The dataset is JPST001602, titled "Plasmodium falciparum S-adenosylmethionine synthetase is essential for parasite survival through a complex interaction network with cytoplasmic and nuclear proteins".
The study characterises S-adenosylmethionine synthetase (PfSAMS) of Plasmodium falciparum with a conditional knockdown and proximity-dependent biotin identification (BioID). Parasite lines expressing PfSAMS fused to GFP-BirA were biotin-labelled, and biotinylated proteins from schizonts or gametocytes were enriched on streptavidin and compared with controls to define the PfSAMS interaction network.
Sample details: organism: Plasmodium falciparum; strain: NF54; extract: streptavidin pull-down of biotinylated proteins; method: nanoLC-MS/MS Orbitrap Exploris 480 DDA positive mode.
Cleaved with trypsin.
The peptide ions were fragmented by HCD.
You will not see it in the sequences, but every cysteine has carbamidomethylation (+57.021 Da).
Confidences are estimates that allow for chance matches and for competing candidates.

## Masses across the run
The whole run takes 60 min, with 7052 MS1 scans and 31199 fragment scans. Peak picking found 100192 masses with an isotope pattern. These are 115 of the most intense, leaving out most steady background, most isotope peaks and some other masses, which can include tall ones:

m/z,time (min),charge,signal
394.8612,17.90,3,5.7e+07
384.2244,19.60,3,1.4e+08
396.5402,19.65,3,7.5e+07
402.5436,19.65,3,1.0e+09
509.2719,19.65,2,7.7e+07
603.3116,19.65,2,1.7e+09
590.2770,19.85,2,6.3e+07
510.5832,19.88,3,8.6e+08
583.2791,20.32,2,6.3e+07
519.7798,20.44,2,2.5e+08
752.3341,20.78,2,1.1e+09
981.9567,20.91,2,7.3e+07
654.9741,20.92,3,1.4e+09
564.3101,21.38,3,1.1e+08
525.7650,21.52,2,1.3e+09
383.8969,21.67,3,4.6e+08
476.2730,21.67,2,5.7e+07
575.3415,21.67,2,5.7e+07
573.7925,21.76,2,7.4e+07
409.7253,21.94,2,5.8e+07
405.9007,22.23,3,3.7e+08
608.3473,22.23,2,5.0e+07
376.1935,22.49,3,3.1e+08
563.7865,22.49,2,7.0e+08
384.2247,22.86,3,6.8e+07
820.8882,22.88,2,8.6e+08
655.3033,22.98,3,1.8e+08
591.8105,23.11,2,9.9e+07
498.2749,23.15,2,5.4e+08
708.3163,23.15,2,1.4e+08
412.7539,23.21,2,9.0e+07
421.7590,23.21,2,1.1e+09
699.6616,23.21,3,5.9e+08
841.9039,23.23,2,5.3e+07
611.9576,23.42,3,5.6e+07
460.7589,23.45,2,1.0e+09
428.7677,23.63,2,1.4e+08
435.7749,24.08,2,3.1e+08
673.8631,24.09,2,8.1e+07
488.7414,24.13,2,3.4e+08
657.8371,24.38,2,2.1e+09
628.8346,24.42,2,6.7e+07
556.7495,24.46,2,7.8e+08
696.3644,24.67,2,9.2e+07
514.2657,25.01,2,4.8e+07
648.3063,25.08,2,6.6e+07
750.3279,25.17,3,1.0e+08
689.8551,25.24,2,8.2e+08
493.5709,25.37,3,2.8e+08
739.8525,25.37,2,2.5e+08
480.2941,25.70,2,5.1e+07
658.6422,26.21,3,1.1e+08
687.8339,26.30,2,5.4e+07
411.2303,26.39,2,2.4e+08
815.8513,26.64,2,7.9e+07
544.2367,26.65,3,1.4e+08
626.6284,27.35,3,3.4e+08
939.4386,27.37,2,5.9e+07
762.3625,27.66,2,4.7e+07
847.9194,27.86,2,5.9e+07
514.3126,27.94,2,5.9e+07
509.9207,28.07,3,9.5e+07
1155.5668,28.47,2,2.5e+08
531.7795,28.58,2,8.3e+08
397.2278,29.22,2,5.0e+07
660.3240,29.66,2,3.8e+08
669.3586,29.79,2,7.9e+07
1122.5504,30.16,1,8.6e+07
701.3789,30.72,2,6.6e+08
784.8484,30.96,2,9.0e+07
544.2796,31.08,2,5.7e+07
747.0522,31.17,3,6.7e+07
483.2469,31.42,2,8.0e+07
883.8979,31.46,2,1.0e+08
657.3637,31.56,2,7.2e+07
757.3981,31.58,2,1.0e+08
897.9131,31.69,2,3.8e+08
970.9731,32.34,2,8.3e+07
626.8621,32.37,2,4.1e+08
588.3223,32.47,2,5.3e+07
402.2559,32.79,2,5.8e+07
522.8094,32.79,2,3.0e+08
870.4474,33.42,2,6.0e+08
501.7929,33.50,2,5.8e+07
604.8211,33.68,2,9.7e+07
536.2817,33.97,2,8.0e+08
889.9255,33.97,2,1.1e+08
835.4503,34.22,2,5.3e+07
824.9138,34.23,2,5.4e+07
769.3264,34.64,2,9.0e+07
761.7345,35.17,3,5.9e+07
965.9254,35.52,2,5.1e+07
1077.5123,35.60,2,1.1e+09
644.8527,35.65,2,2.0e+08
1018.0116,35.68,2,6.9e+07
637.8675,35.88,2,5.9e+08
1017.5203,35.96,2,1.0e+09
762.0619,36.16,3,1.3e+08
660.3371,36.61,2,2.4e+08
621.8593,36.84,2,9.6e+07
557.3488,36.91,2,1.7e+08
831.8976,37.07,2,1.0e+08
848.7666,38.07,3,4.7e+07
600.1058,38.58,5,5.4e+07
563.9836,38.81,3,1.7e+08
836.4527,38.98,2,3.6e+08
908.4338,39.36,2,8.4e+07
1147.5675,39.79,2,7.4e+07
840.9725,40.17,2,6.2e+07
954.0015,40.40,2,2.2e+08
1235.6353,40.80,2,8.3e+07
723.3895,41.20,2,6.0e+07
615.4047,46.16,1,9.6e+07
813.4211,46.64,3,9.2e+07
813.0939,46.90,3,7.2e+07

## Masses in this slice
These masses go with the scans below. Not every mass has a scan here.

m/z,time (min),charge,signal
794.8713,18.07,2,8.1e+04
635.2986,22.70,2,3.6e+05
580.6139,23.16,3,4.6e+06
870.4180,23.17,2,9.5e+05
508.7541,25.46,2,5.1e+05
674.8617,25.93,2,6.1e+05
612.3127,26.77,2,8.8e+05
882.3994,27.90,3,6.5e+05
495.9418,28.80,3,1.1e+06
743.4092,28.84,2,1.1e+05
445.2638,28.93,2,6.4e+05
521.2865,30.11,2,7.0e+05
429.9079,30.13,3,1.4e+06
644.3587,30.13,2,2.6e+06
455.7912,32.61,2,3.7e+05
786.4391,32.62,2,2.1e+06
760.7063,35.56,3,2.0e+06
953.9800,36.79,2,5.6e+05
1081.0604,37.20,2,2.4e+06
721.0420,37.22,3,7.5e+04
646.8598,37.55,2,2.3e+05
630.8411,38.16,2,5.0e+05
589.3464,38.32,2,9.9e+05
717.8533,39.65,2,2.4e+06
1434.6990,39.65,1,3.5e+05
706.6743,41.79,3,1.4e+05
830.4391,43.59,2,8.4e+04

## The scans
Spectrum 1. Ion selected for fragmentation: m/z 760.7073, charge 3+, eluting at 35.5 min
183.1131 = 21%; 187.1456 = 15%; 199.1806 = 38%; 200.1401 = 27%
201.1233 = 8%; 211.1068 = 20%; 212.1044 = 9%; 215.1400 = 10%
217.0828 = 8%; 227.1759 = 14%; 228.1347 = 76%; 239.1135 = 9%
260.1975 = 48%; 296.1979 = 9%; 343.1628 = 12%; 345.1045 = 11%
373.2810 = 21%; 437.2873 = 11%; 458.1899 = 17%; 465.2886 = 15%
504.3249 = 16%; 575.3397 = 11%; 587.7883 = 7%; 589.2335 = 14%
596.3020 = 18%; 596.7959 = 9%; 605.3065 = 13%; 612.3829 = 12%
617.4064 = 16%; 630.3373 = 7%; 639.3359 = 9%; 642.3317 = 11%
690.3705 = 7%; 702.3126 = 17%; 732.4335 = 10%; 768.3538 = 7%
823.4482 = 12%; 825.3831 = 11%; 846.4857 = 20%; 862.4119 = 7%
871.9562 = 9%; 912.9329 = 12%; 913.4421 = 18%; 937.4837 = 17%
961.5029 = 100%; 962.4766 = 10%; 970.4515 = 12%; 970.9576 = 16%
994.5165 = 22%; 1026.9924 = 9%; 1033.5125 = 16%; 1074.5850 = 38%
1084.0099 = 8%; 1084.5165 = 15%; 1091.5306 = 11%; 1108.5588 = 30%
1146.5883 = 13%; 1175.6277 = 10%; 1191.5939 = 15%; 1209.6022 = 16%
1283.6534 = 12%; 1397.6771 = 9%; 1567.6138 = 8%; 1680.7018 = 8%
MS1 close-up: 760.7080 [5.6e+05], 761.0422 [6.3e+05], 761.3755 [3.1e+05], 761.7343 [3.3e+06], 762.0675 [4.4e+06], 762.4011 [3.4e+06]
Shortlist:
1. INLDTYYNHLDDIDSDIIK (very high, 99%)
Labelled peaks: y(2) 260.1975 | y(3) 373.2810 | y(3)++ 187.1456 | y(5) 575.3397 | y(6) 690.3705 | y(9) 1033.5125 | y(10) 1146.5883 | y(11) 1283.6534 | y(11)++ 642.3317 | y(12) 1397.6771 | y(14)++ 862.4119 | y(15)++ 912.9329 | y(16)++ 970.4515 | y(17)++ 1026.9924 | y(18)++ 1084.0099 | b(2) 228.1347 | b(2)-NH3 211.1068 | a(2) 200.1401 | int(NLD) 343.1628 | y(15)++ M+1 913.4421 | y(16)++ M+1 970.9576 | y(18)++ M+1 1084.5165

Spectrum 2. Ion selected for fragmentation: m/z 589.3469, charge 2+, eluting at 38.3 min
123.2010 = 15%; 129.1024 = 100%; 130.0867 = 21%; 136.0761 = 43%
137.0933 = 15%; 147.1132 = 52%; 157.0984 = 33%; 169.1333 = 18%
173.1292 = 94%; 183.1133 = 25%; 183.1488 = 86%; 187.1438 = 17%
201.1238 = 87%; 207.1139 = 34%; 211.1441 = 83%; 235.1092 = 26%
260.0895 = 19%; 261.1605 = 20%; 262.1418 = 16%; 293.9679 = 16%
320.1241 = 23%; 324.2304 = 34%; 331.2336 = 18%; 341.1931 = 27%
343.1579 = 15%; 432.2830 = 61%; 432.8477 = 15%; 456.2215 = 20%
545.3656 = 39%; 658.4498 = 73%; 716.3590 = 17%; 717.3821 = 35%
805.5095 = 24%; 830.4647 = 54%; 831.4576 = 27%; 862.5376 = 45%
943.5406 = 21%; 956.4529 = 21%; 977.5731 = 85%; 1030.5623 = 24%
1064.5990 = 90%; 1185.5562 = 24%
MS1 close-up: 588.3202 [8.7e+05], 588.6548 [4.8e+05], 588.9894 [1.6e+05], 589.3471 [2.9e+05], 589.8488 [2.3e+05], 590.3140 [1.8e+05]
Shortlist:
1. LSDGFLLTALK (very high, 99%)
Labelled peaks: y(1) 147.1132 | y(3) 331.2336 | y(4) 432.2830 | y(5) 545.3656 | y(6) 658.4498 | y(7) 805.5095 | y(8) 862.5376 | y(9) 977.5731 | y(10) 1064.5990 | b(2) 201.1238 | y(1)-H2O 129.1024 | y(1)-NH3 130.0867 | b(2)-H2O 183.1133 | a(2) 173.1292 | int(SDG) 260.0895 | int(FL) 261.1605 | int(DGF) 320.1241

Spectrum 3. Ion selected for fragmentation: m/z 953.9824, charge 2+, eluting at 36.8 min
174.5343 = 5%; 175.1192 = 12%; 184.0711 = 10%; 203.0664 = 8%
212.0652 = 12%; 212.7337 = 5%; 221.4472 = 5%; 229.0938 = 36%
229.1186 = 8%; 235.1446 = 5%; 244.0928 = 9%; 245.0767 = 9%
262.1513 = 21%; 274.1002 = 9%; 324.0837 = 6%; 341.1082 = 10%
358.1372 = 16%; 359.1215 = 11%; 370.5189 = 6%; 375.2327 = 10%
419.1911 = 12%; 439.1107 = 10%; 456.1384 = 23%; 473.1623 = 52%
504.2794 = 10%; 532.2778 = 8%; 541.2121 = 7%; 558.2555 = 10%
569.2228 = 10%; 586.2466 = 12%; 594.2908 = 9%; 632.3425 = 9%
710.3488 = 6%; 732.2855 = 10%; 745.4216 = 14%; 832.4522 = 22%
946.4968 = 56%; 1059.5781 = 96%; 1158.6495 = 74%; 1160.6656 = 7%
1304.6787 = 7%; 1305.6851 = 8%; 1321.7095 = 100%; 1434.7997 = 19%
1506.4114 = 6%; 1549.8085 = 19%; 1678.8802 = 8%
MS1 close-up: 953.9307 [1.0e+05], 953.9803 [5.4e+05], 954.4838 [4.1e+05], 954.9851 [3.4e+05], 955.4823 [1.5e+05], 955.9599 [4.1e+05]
Shortlist:
1. NNEDIYVLNSLQEISR (very high, 99%)
Labelled peaks: y(1) 175.1192 | y(2) 262.1513 | y(3) 375.2327 | y(4) 504.2794 | y(5) 632.3425 | y(6) 745.4216 | y(7) 832.4522 | y(8) 946.4968 | y(9) 1059.5781 | y(10) 1158.6495 | y(11) 1321.7095 | y(12) 1434.7997 | y(13) 1549.8085 | y(14) 1678.8802 | b(2) 229.0938 | b(3) 358.1372 | b(4) 473.1623 | b(5) 586.2466 | y(11)-NH3 1304.6787 | b(2)-NH3 212.0652 | b(3)-NH3 341.1082 | b(4)-NH3 456.1384 | b(5)-NH3 569.2228 | b(6)-NH3 732.2855 | a(5) 558.2555 | int(DI) 229.1186 | int(NE) 244.0928 | int(ED) 245.0767 | int(NED) 359.1215 | y(11)-NH3 M+1 1305.6851

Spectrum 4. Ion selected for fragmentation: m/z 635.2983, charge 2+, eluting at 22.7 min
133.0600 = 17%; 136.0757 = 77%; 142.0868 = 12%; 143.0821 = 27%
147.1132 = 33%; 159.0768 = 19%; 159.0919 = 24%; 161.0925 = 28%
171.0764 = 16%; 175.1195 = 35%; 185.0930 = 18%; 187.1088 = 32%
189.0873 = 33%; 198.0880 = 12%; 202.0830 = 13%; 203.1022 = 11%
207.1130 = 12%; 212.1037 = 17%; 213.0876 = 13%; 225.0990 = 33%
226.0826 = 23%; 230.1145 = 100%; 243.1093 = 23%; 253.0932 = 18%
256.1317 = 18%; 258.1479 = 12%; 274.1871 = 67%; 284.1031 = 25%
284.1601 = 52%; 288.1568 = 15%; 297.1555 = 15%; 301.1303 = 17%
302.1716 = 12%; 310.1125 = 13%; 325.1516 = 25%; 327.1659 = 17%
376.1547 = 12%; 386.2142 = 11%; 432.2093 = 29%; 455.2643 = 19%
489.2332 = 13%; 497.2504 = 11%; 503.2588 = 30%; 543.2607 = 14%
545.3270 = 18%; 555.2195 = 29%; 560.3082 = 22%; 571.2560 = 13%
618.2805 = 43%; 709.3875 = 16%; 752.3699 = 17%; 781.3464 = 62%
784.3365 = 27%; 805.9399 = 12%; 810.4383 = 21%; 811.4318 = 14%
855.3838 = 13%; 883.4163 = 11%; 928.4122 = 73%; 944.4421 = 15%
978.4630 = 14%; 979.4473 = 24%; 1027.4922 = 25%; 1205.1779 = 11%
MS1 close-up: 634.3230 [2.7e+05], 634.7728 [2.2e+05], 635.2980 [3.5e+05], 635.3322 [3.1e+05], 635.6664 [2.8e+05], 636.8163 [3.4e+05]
Shortlist:
1. QNVFYDNDVR (very high, 99%)
Labelled peaks: y(1) 175.1195 | y(2) 274.1871 | y(4) 503.2588 | y(5) 618.2805 | y(6) 781.3464 | y(7) 928.4122 | y(8) 1027.4922 | y(9)++ 571.2560 | b(2) 243.1093 | y(5)-NH3++ 301.1303 | b(2)-H2O 225.0990 | b(2)-NH3 226.0826 | b(3)-NH3 325.1516 | immonium Y 136.0757

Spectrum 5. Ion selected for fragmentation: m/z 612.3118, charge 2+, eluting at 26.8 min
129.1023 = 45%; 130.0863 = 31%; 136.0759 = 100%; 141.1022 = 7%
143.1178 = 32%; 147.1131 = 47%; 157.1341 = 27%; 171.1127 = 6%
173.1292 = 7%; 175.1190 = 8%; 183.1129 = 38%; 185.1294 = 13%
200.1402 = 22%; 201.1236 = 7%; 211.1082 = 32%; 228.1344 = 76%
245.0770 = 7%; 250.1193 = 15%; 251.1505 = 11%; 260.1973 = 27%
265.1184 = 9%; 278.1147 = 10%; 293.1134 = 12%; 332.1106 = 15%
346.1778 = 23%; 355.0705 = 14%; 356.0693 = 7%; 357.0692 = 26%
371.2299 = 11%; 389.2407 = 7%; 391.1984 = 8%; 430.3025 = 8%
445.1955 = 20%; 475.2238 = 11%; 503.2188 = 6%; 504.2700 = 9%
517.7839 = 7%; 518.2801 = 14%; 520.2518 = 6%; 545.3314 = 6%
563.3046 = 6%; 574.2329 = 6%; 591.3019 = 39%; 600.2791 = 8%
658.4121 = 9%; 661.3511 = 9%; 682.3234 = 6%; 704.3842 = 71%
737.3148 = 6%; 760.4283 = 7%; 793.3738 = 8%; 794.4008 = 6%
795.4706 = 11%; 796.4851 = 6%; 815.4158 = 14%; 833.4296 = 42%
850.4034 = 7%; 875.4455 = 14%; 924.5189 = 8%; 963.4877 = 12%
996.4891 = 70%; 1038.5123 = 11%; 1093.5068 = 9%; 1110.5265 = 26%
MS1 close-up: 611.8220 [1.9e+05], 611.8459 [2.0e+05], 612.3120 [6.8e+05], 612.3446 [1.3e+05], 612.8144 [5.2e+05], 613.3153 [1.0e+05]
Shortlist:
1. LNYELSDEIK (very high, 99%)
Labelled peaks: y(1) 147.1131 | y(2) 260.1973 | y(3) 389.2407 | y(4) 504.2700 | y(5) 591.3019 | y(6) 704.3842 | y(7) 833.4296 | y(8) 996.4891 | y(9) 1110.5265 | b(2) 228.1344 | b(3) 391.1984 | y(1)-H2O 129.1023 | y(1)-NH3 130.0863 | y(3)-H2O 371.2299 | y(7)-H2O 815.4158 | y(9)-NH3 1093.5068 | b(2)-NH3 211.1082 | b(4)-NH3 503.2188 | a(2) 200.1402 | int(LS-CO) 173.1292 | int(LS-H2O) 183.1129 | int(LS) 201.1236 | int(DE) 245.0770 | int(NY-CO) 250.1193 | int(YE-CO) 265.1184 | int(NY) 278.1147 | int(YE) 293.1134 | int(SDE) 332.1106 | int(ELSD) 445.1955 | immonium Y 136.0759

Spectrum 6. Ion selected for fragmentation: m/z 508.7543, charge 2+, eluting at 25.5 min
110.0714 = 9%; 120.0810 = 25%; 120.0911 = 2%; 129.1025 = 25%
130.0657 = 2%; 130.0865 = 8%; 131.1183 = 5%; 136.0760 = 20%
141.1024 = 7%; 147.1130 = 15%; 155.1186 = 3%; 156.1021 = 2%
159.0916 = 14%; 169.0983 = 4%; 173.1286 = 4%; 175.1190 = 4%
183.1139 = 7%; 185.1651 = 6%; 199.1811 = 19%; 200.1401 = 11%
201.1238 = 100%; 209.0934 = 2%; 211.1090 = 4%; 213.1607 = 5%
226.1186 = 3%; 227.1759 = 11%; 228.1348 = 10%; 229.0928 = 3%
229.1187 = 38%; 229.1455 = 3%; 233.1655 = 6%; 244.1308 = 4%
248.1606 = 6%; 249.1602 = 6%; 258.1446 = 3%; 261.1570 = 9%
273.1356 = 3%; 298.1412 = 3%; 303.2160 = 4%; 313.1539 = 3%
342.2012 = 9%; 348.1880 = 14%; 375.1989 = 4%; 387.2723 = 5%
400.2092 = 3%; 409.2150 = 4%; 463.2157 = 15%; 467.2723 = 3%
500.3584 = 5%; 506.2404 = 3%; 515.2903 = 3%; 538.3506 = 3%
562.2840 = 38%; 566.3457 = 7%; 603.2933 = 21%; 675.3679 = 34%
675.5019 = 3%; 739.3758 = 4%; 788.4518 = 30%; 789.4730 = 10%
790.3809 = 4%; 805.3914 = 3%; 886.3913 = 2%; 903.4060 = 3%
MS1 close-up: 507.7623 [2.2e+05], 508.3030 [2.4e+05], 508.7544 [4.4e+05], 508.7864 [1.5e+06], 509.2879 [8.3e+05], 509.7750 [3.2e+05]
Shortlist:
1. INWPMNNK (very high, 99%)
Labelled peaks: y(1) 147.1130 | y(2) 261.1570 | y(3) 375.1989 | y(4) 506.2404 | y(5) 603.2933 | b(2) 228.1348 | y(1)-H2O 129.1025 | y(1)-NH3 130.0865 | y(2)-NH3 244.1308 | y(7)-NH3 886.3913 | b(2)-NH3 211.1090 | a(2) 200.1401 | immonium W 159.0916

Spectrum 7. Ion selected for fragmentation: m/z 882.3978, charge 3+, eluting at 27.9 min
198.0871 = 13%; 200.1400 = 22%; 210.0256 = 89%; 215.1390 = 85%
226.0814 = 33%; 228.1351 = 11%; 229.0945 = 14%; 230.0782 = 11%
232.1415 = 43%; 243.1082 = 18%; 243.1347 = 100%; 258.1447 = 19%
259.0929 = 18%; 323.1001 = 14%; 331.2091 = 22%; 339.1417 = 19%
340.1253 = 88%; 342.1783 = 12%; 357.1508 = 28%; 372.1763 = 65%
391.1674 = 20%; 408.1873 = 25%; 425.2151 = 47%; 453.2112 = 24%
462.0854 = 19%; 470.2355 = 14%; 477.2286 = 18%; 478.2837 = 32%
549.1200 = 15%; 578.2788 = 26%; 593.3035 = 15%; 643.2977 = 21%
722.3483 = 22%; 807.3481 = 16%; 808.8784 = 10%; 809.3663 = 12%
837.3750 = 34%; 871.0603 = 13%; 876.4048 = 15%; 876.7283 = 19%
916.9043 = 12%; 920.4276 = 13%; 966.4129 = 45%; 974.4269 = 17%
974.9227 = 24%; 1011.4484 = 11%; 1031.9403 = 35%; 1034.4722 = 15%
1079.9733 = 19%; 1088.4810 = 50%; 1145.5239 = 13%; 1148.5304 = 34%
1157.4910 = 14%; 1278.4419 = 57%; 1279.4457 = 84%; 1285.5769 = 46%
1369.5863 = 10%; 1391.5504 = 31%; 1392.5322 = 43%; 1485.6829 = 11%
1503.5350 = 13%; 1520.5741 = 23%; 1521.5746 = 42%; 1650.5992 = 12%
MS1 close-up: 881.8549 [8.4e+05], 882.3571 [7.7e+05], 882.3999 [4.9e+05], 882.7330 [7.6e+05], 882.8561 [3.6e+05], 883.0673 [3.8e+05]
Shortlist:
1. QNNILDDTDMSIHNNLNDTSNEK (very high, 99%)
Labelled peaks: y(4) 477.2286 | y(5) 578.2788 | y(7) 807.3481 | y(8) 920.4276 | y(9) 1034.4722 | y(10) 1148.5304 | y(11) 1285.5769 | y(11)++ 643.2977 | y(13) 1485.6829 | y(14)++ 808.8784 | y(16)++ 916.9043 | y(17)++ 974.4269 | y(18)++ 1031.9403 | y(19)++ 1088.4810 | b(2) 243.1082 | b(3) 357.1508 | b(4) 470.2355 | y(2)-H2O 258.1447 | y(19)-NH3++ 1079.9733 | b(2)-NH3 226.0814 | b(3)-H2O 339.1417 | b(3)-NH3 340.1253 | b(4)-NH3 453.2112 | b(9)-H2O 1011.4484 | precursor-H2O+++ 876.4048 | precursor-NH3+++ 876.7283 | int(NNI) 342.1783 | y(17)++ M+1 974.9227

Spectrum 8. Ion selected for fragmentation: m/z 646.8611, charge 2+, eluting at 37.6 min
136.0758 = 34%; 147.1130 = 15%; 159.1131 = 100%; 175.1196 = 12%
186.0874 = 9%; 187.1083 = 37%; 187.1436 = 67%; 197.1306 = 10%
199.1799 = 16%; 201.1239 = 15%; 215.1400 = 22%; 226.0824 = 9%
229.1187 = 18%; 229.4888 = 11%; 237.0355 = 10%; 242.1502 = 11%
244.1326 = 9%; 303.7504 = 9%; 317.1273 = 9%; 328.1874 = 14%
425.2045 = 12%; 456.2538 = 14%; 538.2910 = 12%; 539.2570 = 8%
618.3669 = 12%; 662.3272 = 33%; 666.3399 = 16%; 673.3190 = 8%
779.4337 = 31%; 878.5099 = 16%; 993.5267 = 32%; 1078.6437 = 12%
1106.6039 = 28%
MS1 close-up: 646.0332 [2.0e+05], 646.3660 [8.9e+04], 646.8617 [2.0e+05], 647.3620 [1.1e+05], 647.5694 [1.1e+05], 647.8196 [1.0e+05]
Shortlist:
1. SVIDVLQLYDK (very high, 99%)
Labelled peaks: y(1) 147.1130 | y(3) 425.2045 | y(4) 538.2910 | y(5) 666.3399 | y(6) 779.4337 | y(7) 878.5099 | y(8) 993.5267 | y(9) 1106.6039 | b(2) 187.1083 | y(2)-H2O 244.1326 | a(2) 159.1131 | int(ID-CO) 201.1239 | int(ID) 229.1187 | int(LQ) 242.1502 | int(VID) 328.1874 | immonium Y 136.0758

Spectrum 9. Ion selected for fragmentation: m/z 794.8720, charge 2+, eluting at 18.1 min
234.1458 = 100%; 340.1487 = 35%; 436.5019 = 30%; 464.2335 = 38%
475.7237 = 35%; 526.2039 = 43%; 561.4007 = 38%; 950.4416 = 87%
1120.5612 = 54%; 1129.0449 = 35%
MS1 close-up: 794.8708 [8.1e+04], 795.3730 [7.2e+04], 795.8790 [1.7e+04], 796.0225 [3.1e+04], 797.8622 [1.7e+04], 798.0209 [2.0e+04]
Shortlist:
1. (pyro)-QVEEGIKENDTESK (high, 90%)
Labelled peaks: y(2) 234.1458 | y(4) 464.2335 | y(8) 950.4416 | y(8)++ 475.7237 | y(10) 1120.5612 | b(3) 340.1487

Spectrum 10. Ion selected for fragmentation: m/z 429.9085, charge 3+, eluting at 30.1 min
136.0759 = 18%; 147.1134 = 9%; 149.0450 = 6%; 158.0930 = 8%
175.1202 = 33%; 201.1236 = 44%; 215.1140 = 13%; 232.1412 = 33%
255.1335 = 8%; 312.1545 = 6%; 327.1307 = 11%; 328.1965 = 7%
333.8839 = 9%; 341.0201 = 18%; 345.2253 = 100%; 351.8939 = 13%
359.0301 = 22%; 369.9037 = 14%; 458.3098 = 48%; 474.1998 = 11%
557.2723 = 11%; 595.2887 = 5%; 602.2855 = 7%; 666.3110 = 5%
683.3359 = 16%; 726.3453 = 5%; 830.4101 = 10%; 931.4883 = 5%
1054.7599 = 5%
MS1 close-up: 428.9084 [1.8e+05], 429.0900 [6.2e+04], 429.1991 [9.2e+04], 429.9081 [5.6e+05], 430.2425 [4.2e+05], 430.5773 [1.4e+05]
Shortlist:
1. DIKPDNFLIGR (very high, 99%)
Labelled peaks: y(1) 175.1202 | y(2) 232.1412 | y(3) 345.2253 | y(4) 458.3098 | y(8) 931.4883 | b(6) 683.3359 | b(7) 830.4101 | y(1)-NH3 158.0930 | y(2)-NH3 215.1140 | y(3)-NH3 328.1965 | b(6)-NH3 666.3110 | a(2) 201.1236 | int(PDN) 327.1307 | int(PDNF) 474.1998

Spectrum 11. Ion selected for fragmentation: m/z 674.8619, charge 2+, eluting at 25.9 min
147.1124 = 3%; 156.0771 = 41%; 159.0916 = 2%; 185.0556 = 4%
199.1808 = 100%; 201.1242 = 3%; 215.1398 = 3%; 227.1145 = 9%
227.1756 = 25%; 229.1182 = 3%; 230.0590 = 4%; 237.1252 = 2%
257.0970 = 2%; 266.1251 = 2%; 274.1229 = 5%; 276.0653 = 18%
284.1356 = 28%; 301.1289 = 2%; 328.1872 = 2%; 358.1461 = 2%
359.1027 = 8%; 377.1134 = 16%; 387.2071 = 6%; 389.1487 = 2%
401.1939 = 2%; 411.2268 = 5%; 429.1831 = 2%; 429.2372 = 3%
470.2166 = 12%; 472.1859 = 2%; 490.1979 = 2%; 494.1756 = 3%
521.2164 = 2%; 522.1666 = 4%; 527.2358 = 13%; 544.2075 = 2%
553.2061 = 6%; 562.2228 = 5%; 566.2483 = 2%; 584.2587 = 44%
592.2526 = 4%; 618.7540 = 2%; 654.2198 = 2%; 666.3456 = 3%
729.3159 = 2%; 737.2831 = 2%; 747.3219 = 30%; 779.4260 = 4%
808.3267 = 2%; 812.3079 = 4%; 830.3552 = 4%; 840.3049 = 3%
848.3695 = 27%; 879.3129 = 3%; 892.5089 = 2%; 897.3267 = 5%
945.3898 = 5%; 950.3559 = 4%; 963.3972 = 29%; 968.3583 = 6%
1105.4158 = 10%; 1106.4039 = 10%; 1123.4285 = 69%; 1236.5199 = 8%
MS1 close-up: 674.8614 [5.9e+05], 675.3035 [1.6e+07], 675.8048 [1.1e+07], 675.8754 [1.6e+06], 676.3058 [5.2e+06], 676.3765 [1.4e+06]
Shortlist:
1. VNNEIILYNEK (high, 90%)
Labelled peaks: y(1) 147.1124 | y(5) 666.3456 | y(6) 779.4260 | y(7) 892.5089

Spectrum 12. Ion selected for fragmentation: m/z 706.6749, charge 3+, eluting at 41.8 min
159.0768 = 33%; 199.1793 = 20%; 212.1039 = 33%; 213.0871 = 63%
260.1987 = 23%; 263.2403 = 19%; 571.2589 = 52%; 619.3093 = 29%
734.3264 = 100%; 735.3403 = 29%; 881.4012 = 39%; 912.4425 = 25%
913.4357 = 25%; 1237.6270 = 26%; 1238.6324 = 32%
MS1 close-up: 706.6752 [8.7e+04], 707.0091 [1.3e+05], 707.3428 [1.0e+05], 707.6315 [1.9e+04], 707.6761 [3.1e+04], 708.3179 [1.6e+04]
Shortlist:
1. VHGYNYFPDINFFEDIK (high, 90%)
Labelled peaks: y(2) 260.1987 | y(7) 912.4425 | y(10) 1237.6270 | y(10)++ 619.3093 | b(5) 571.2589 | b(6) 734.3264 | b(7) 881.4012 | int(PD) 213.0871 | y(10) M+1 1238.6324

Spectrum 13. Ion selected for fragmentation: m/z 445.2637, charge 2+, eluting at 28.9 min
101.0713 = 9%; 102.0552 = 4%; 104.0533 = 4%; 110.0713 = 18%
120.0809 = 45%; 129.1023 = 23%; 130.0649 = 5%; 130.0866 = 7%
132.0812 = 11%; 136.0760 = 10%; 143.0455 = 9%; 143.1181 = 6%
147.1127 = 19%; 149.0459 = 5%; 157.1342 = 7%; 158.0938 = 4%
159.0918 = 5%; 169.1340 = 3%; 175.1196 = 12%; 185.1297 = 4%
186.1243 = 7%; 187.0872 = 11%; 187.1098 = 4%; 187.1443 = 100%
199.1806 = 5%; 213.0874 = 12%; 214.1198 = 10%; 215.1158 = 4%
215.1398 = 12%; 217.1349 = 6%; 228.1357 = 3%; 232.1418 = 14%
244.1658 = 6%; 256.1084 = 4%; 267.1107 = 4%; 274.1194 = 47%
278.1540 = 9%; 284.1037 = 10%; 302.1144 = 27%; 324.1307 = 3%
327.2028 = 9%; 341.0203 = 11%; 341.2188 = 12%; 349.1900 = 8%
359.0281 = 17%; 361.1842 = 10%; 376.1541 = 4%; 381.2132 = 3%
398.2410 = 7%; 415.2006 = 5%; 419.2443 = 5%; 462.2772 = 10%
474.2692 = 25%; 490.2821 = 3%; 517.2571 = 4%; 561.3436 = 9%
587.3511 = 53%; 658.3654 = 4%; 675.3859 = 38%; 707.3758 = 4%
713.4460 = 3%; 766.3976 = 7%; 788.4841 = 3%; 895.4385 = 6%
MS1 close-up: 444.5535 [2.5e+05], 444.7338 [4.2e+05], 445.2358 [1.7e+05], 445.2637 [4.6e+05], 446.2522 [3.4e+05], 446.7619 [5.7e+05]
Shortlist:
1. TLNVLAMK (very high, 99%)
Labelled peaks: y(1) 147.1127 | y(2) 278.1540 | y(3) 349.1900 | y(4) 462.2772 | y(5) 561.3436 | y(6) 675.3859 | b(2) 215.1398 | y(1)-H2O 129.1023 | y(1)-NH3 130.0866 | y(6)-NH3 658.3654 | a(2) 187.1443 | int(LNV) 327.2028 | int(NVLA) 398.2410 | immonium M 104.0533

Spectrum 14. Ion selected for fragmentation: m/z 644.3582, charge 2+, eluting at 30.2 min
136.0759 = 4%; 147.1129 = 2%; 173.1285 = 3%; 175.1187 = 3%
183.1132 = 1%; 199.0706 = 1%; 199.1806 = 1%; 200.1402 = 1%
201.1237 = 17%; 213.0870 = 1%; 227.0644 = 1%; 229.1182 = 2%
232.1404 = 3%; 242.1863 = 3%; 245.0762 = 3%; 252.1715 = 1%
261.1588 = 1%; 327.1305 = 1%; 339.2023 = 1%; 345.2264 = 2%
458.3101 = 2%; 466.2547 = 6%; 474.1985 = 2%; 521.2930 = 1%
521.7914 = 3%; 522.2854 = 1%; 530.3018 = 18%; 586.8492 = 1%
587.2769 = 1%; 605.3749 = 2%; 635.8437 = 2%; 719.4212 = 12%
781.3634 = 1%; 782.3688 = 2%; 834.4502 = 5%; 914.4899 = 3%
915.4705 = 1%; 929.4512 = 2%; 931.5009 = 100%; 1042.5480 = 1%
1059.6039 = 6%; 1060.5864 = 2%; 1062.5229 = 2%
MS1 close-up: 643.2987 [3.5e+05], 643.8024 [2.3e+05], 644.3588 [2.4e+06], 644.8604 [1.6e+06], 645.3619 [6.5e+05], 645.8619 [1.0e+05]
Same neutral mass as scan 10, at another charge and at about the same time. Shared peaks include scan 10's y(1), y(2), y(3), y(4) and y(8).
Shortlist:
1. DIKPDNFLIGR (very high, 99%)
Labelled peaks: y(1) 175.1187 | y(2) 232.1404 | y(3) 345.2264 | y(4) 458.3101 | y(5) 605.3749 | y(6) 719.4212 | y(7) 834.4502 | y(8) 931.5009 | y(8)++ 466.2547 | y(9) 1059.6039 | y(9)++ 530.3018 | y(10)++ 586.8492 | b(2) 229.1182 | y(9)-H2O++ 521.2930 | y(9)-NH3++ 521.7914 | b(3)-H2O 339.2023 | a(2) 201.1237 | precursor-NH3++ 635.8437 | int(PD) 213.0870 | int(IK) 242.1863 | int(FL) 261.1588 | int(PDN) 327.1305 | int(PDNF) 474.1985

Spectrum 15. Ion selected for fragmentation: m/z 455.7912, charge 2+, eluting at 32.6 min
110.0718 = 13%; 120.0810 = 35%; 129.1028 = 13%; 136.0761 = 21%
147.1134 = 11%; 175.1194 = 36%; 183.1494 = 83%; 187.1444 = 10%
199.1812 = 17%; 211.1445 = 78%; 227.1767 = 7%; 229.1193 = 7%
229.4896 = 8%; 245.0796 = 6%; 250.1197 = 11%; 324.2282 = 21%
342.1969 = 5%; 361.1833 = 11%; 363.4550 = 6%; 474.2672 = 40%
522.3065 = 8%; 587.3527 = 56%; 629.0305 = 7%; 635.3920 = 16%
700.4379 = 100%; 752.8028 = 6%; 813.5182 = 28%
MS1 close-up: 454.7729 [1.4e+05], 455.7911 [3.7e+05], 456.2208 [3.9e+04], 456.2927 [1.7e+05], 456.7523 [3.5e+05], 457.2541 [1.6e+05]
Shortlist:
1. PLLILADR (high, 95%)
Labelled peaks: y(1) 175.1194 | y(3) 361.1833 | y(4) 474.2672 | y(5) 587.3527 | y(6) 700.4379 | y(7) 813.5182 | b(2) 211.1445 | b(3) 324.2282 | a(2) 183.1494 | int(LL-CO) 199.1812 | int(LL) 227.1767

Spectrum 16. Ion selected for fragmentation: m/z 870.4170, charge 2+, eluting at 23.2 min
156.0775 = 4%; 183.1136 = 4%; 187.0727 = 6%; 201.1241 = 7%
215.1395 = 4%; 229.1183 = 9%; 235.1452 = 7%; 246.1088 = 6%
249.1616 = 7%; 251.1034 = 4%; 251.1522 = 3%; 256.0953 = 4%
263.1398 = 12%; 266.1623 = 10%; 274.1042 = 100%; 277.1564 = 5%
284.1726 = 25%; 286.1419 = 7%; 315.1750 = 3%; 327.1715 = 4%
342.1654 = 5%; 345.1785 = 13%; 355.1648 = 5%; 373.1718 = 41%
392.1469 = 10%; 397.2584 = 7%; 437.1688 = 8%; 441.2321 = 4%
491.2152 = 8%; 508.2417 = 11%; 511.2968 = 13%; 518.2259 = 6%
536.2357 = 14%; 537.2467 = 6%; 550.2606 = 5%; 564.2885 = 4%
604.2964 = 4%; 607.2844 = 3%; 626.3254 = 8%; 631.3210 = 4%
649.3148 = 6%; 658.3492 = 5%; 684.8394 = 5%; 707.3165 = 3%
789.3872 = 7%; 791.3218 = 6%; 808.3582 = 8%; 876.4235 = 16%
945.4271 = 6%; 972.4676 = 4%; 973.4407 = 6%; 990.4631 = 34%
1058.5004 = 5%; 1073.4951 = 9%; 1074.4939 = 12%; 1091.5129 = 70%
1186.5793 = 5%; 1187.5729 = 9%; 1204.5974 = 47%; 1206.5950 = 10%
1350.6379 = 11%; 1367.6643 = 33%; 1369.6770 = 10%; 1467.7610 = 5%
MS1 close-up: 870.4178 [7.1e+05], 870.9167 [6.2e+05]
Shortlist:
1. SGEVYLTNSYDNIHK (very high, 99%)
Labelled peaks: y(2) 284.1726 | y(3) 397.2584 | y(4) 511.2968 | y(5) 626.3254 | y(6) 789.3872 | y(7) 876.4235 | y(8) 990.4631 | y(9) 1091.5129 | y(10) 1204.5974 | y(11) 1367.6643 | b(3) 274.1042 | b(4) 373.1718 | b(5) 536.2357 | b(6) 649.3148 | y(2)-H2O 266.1623 | y(8)-NH3 973.4407 | y(9)-H2O 1073.4951 | y(9)-NH3 1074.4939 | y(10)-H2O 1186.5793 | y(10)-NH3 1187.5729 | y(11)-NH3 1350.6379 | b(3)-H2O 256.0953 | b(4)-H2O 355.1648 | b(5)-H2O 518.2259 | a(3) 246.1088 | a(4) 345.1785 | a(5) 508.2417 | int(GE) 187.0727 | int(EV-CO) 201.1241 | int(LT) 215.1395 | int(EV) 229.1183 | int(VY-CO) 235.1452 | int(YL-CO) 249.1616 | int(SY) 251.1034 | int(IH) 251.1522 | int(VY) 263.1398 | int(YL) 277.1564 | int(GEV) 286.1419

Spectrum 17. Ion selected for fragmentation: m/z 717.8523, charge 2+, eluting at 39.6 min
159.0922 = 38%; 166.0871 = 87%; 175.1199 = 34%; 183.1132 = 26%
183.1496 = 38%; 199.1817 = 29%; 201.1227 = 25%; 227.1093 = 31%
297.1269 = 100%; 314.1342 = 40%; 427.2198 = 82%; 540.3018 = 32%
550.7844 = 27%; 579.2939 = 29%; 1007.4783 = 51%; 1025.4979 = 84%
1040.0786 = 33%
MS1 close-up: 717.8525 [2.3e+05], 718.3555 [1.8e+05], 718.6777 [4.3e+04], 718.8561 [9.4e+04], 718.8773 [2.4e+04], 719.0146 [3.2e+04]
Shortlist:
1. SPELIGAGDQGIMF (high, 90%)
Labelled peaks: y(1) 166.0871 | y(2) 297.1269 | b(3) 314.1342 | b(4) 427.2198 | b(5) 540.3018 | b(11) 1025.4979 | b(11)-H2O 1007.4783

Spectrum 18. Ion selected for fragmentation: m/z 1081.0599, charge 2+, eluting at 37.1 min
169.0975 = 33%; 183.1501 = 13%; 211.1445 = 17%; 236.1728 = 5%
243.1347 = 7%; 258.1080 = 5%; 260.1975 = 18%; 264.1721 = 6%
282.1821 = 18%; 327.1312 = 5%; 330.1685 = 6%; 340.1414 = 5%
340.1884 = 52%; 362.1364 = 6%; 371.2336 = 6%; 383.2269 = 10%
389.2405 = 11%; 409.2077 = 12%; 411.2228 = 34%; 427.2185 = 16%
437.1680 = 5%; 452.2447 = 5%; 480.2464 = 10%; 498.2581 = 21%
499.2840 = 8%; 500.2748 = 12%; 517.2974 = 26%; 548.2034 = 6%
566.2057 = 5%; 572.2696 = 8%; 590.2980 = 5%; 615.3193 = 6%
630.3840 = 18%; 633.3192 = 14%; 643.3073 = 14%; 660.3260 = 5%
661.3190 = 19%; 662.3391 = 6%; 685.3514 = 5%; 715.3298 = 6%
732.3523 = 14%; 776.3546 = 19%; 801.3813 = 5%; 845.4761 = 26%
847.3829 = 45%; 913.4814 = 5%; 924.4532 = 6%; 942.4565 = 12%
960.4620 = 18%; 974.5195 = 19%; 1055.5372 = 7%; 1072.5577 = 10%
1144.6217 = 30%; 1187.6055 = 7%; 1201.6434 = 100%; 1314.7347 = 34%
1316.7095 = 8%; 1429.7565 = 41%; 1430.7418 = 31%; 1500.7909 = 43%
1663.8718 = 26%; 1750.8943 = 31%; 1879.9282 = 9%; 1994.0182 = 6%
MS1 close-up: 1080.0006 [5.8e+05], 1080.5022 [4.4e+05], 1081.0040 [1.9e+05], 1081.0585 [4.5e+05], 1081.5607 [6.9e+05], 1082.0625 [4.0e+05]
Shortlist:
1. APLESYADIGGLESQIQEIK (very high, 99%)
Labelled peaks: y(2) 260.1975 | y(3) 389.2405 | y(4) 517.2974 | y(5) 630.3840 | y(7) 845.4761 | y(8) 974.5195 | y(10) 1144.6217 | y(11) 1201.6434 | y(12) 1314.7347 | y(13) 1429.7565 | y(14) 1500.7909 | y(15) 1663.8718 | y(16) 1750.8943 | y(17) 1879.9282 | b(2) 169.0975 | b(3) 282.1821 | b(4) 411.2228 | b(5) 498.2581 | b(6) 661.3190 | b(7) 732.3523 | b(8) 847.3829 | b(9) 960.4620 | b(12) 1187.6055 | y(3)-H2O 371.2336 | y(4)-H2O 499.2840 | y(4)-NH3 500.2748 | b(3)-H2O 264.1721 | b(5)-H2O 480.2464 | b(6)-H2O 643.3073 | b(9)-H2O 942.4565 | a(4) 383.2269 | precursor-NH3++ 1072.5577 | int(PL-CO) 183.1501 | int(PL) 211.1445 | int(LE) 243.1347 | int(QE) 258.1080 | int(LES) 330.1685 | int(PLE) 340.1884 | int(PLES) 427.2185 | int(SYAD) 437.1680

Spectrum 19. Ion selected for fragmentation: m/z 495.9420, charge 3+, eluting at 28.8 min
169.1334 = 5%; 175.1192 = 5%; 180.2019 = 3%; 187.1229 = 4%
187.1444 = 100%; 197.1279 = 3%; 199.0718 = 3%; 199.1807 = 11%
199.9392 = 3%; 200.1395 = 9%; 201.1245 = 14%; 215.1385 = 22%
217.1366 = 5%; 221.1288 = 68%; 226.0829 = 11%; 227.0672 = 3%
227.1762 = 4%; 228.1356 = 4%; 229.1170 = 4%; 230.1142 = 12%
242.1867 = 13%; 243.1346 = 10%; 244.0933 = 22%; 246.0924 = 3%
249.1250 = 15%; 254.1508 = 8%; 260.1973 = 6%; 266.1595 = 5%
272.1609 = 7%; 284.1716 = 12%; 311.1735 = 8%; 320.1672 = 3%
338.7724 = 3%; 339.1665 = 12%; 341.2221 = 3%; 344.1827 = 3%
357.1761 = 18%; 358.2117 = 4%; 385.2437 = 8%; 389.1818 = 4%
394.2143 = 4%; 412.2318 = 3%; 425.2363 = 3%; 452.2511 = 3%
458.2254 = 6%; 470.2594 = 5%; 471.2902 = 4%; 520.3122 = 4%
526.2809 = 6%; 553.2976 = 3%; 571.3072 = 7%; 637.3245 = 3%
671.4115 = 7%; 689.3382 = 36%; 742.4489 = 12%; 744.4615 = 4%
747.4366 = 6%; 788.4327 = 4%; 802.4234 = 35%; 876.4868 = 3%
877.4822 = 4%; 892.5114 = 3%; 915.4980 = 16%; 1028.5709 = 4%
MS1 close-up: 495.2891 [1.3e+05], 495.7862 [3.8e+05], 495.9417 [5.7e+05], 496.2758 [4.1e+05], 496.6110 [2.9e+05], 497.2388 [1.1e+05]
Shortlist:
1. TIENLLIYNQHK (very high, 99%)
Labelled peaks: y(2) 284.1716 | y(3) 412.2318 | y(4) 526.2809 | y(5) 689.3382 | y(6) 802.4234 | y(7) 915.4980 | b(2) 215.1385 | b(3) 344.1827 | b(4) 458.2254 | b(5) 571.3072 | y(2)-H2O 266.1595 | b(2)-H2O 197.1279 | b(5)-H2O 553.2976 | a(2) 187.1444 | int(IEN-H2O) 339.1665 | int(IEN) 357.1761
Probably mixed in: LEINPYLK [z=2] - b(2) 243.1346 | y(2) 260.1973 | b(4) 470.2594 | y(4) 520.3122 | y(6) 747.4366 | y(7) 876.4868

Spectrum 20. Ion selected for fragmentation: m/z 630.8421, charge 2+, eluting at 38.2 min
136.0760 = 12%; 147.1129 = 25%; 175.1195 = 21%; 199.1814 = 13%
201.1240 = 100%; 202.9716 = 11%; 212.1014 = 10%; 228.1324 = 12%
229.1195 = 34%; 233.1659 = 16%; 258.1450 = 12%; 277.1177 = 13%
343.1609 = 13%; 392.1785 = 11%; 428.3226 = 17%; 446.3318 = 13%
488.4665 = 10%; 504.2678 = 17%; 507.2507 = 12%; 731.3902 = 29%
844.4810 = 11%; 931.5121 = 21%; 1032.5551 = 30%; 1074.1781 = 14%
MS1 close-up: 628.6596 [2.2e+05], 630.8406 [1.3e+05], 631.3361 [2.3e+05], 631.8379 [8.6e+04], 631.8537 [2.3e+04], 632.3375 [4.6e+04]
Shortlist:
1. DITSIINDIEK (very high, 99%)
Labelled peaks: y(1) 147.1129 | y(4) 504.2678 | y(6) 731.3902 | y(7) 844.4810 | y(8) 931.5121 | y(9) 1032.5551 | b(2) 229.1195 | y(2)-H2O 258.1450 | a(2) 201.1240 | int(IND) 343.1609

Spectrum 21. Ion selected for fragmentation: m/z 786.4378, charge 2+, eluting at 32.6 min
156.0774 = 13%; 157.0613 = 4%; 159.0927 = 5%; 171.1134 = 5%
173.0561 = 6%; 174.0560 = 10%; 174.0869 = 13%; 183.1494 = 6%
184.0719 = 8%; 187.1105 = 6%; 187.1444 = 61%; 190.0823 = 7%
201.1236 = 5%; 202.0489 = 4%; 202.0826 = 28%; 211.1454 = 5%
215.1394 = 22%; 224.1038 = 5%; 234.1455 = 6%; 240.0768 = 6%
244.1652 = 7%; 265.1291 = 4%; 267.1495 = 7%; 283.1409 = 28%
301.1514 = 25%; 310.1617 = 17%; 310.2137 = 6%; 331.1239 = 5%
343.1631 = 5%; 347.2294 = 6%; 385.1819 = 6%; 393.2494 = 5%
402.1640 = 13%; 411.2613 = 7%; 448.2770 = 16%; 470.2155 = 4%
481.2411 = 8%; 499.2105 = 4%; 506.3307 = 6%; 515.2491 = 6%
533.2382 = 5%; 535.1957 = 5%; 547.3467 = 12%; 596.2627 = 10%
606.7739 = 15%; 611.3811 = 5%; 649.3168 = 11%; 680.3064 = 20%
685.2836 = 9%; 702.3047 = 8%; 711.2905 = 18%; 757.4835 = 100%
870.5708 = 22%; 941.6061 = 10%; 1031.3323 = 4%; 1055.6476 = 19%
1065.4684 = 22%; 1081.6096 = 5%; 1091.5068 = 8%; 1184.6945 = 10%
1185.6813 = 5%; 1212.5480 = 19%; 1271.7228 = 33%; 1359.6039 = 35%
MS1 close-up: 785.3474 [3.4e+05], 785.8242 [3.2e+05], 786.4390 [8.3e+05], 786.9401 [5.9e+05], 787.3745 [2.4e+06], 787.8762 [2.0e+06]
Shortlist:
1. NSVSENAIPIVTLSK (very high, 99%)
Labelled peaks: y(2) 234.1455 | y(3) 347.2294 | y(4) 448.2770 | y(5) 547.3467 | y(7) 757.4835 | y(8) 870.5708 | y(9) 941.6061 | y(10) 1055.6476 | y(11) 1184.6945 | y(12) 1271.7228 | b(2) 202.0826 | b(3) 301.1514 | b(7) 702.3047 | b(2)-H2O 184.0719 | b(3)-H2O 283.1409 | b(5)-H2O 499.2105 | b(7)-NH3 685.2836 | a(2) 174.0869 | int(IP-CO) 183.1494 | int(TL-CO) 187.1444 | int(VT) 201.1236 | int(IP) 211.1454 | int(TL) 215.1394 | int(PIV) 310.2137 | int(SEN) 331.1239 | int(SENA) 402.1640 | int(PIVT) 411.2613 | int(PIVTLS) 611.3811

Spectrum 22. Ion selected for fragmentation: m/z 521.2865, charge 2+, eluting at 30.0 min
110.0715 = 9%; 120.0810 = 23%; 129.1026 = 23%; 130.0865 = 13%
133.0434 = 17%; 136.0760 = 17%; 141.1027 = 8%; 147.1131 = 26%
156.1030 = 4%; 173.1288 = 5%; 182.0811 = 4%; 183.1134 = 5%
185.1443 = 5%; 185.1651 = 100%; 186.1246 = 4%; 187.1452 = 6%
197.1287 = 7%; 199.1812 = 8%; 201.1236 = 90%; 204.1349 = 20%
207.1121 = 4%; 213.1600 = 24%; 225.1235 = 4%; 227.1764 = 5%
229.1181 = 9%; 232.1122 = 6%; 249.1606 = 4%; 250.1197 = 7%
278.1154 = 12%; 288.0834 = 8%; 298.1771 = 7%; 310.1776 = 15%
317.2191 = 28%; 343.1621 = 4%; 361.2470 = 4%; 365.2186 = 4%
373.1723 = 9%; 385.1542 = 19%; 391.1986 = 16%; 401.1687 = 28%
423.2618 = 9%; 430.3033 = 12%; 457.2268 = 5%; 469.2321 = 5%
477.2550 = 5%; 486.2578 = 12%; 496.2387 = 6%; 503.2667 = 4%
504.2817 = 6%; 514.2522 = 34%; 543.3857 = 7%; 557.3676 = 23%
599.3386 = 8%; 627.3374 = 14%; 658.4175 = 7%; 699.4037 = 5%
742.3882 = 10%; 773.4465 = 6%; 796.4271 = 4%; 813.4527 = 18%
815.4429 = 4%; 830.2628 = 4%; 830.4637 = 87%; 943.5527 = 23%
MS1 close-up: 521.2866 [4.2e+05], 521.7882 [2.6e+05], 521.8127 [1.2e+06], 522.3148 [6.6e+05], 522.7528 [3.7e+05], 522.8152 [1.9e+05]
Shortlist:
1. DINYILYK (very high, 98%)
Labelled peaks: y(1) 147.1131 | y(2) 310.1776 | y(3) 423.2618 | y(5) 699.4037 | y(6) 813.4527 | b(2) 229.1181 | b(3) 343.1621 | y(1)-H2O 129.1026 | y(1)-NH3 130.0865 | y(6)-NH3 796.4271 | a(2) 201.1236 | int(INY) 391.1986 | int(INYI) 504.2817 | immonium Y 136.0760
Probably mixed in: VLGDDIIIGK [z=2] - y(2) 204.1349 | b(2) 213.1600 | y(3) 317.2191 | y(4) 430.3033 | y(5) 543.3857 | y(6) 658.4175 | y(7) 773.4465 | y(8) 830.4637 | y(9) 943.5527

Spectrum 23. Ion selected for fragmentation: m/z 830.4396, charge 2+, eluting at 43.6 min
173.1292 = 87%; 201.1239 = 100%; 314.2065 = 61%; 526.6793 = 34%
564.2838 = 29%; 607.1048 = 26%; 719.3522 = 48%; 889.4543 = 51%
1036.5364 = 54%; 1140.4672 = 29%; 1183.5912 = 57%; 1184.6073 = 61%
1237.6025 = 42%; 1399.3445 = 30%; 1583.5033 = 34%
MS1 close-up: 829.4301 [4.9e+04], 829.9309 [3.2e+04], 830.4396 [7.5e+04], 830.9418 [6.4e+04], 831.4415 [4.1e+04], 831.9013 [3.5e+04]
Shortlist:
1. SLLYFFGLSDEQIK (high, 90%)
Labelled peaks: y(6) 719.3522 | y(8) 889.4543 | y(9) 1036.5364 | y(10) 1183.5912 | b(2) 201.1239 | b(3) 314.2065 | a(2) 173.1292

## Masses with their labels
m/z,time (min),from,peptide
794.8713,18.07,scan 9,(pyro)-QVEEGIKENDTESK
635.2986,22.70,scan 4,QNVFYDNDVR
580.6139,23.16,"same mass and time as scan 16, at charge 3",SGEVYLTNSYDNIHK
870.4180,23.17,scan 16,SGEVYLTNSYDNIHK
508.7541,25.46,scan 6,INWPMNNK
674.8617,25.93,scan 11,VNNEIILYNEK
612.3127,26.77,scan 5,LNYELSDEIK
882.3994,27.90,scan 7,QNNILDDTDMSIHNNLNDTSNEK
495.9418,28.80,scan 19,TIENLLIYNQHK
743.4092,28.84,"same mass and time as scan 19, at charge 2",TIENLLIYNQHK
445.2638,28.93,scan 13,TLNVLAMK
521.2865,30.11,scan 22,DINYILYK
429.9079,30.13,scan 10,DIKPDNFLIGR
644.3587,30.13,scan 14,DIKPDNFLIGR
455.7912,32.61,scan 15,PLLILADR
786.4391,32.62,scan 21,NSVSENAIPIVTLSK
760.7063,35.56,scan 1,INLDTYYNHLDDIDSDIIK
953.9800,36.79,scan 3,NNEDIYVLNSLQEISR
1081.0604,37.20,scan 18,APLESYADIGGLESQIQEIK
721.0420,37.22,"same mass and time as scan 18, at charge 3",APLESYADIGGLESQIQEIK
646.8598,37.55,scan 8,SVIDVLQLYDK
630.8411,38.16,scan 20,DITSIINDIEK
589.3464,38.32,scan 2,LSDGFLLTALK
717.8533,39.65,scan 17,SPELIGAGDQGIMF
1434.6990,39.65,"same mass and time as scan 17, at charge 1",SPELIGAGDQGIMF
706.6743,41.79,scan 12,VHGYNYFPDINFFEDIK
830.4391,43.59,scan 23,SLLYFFGLSDEQIK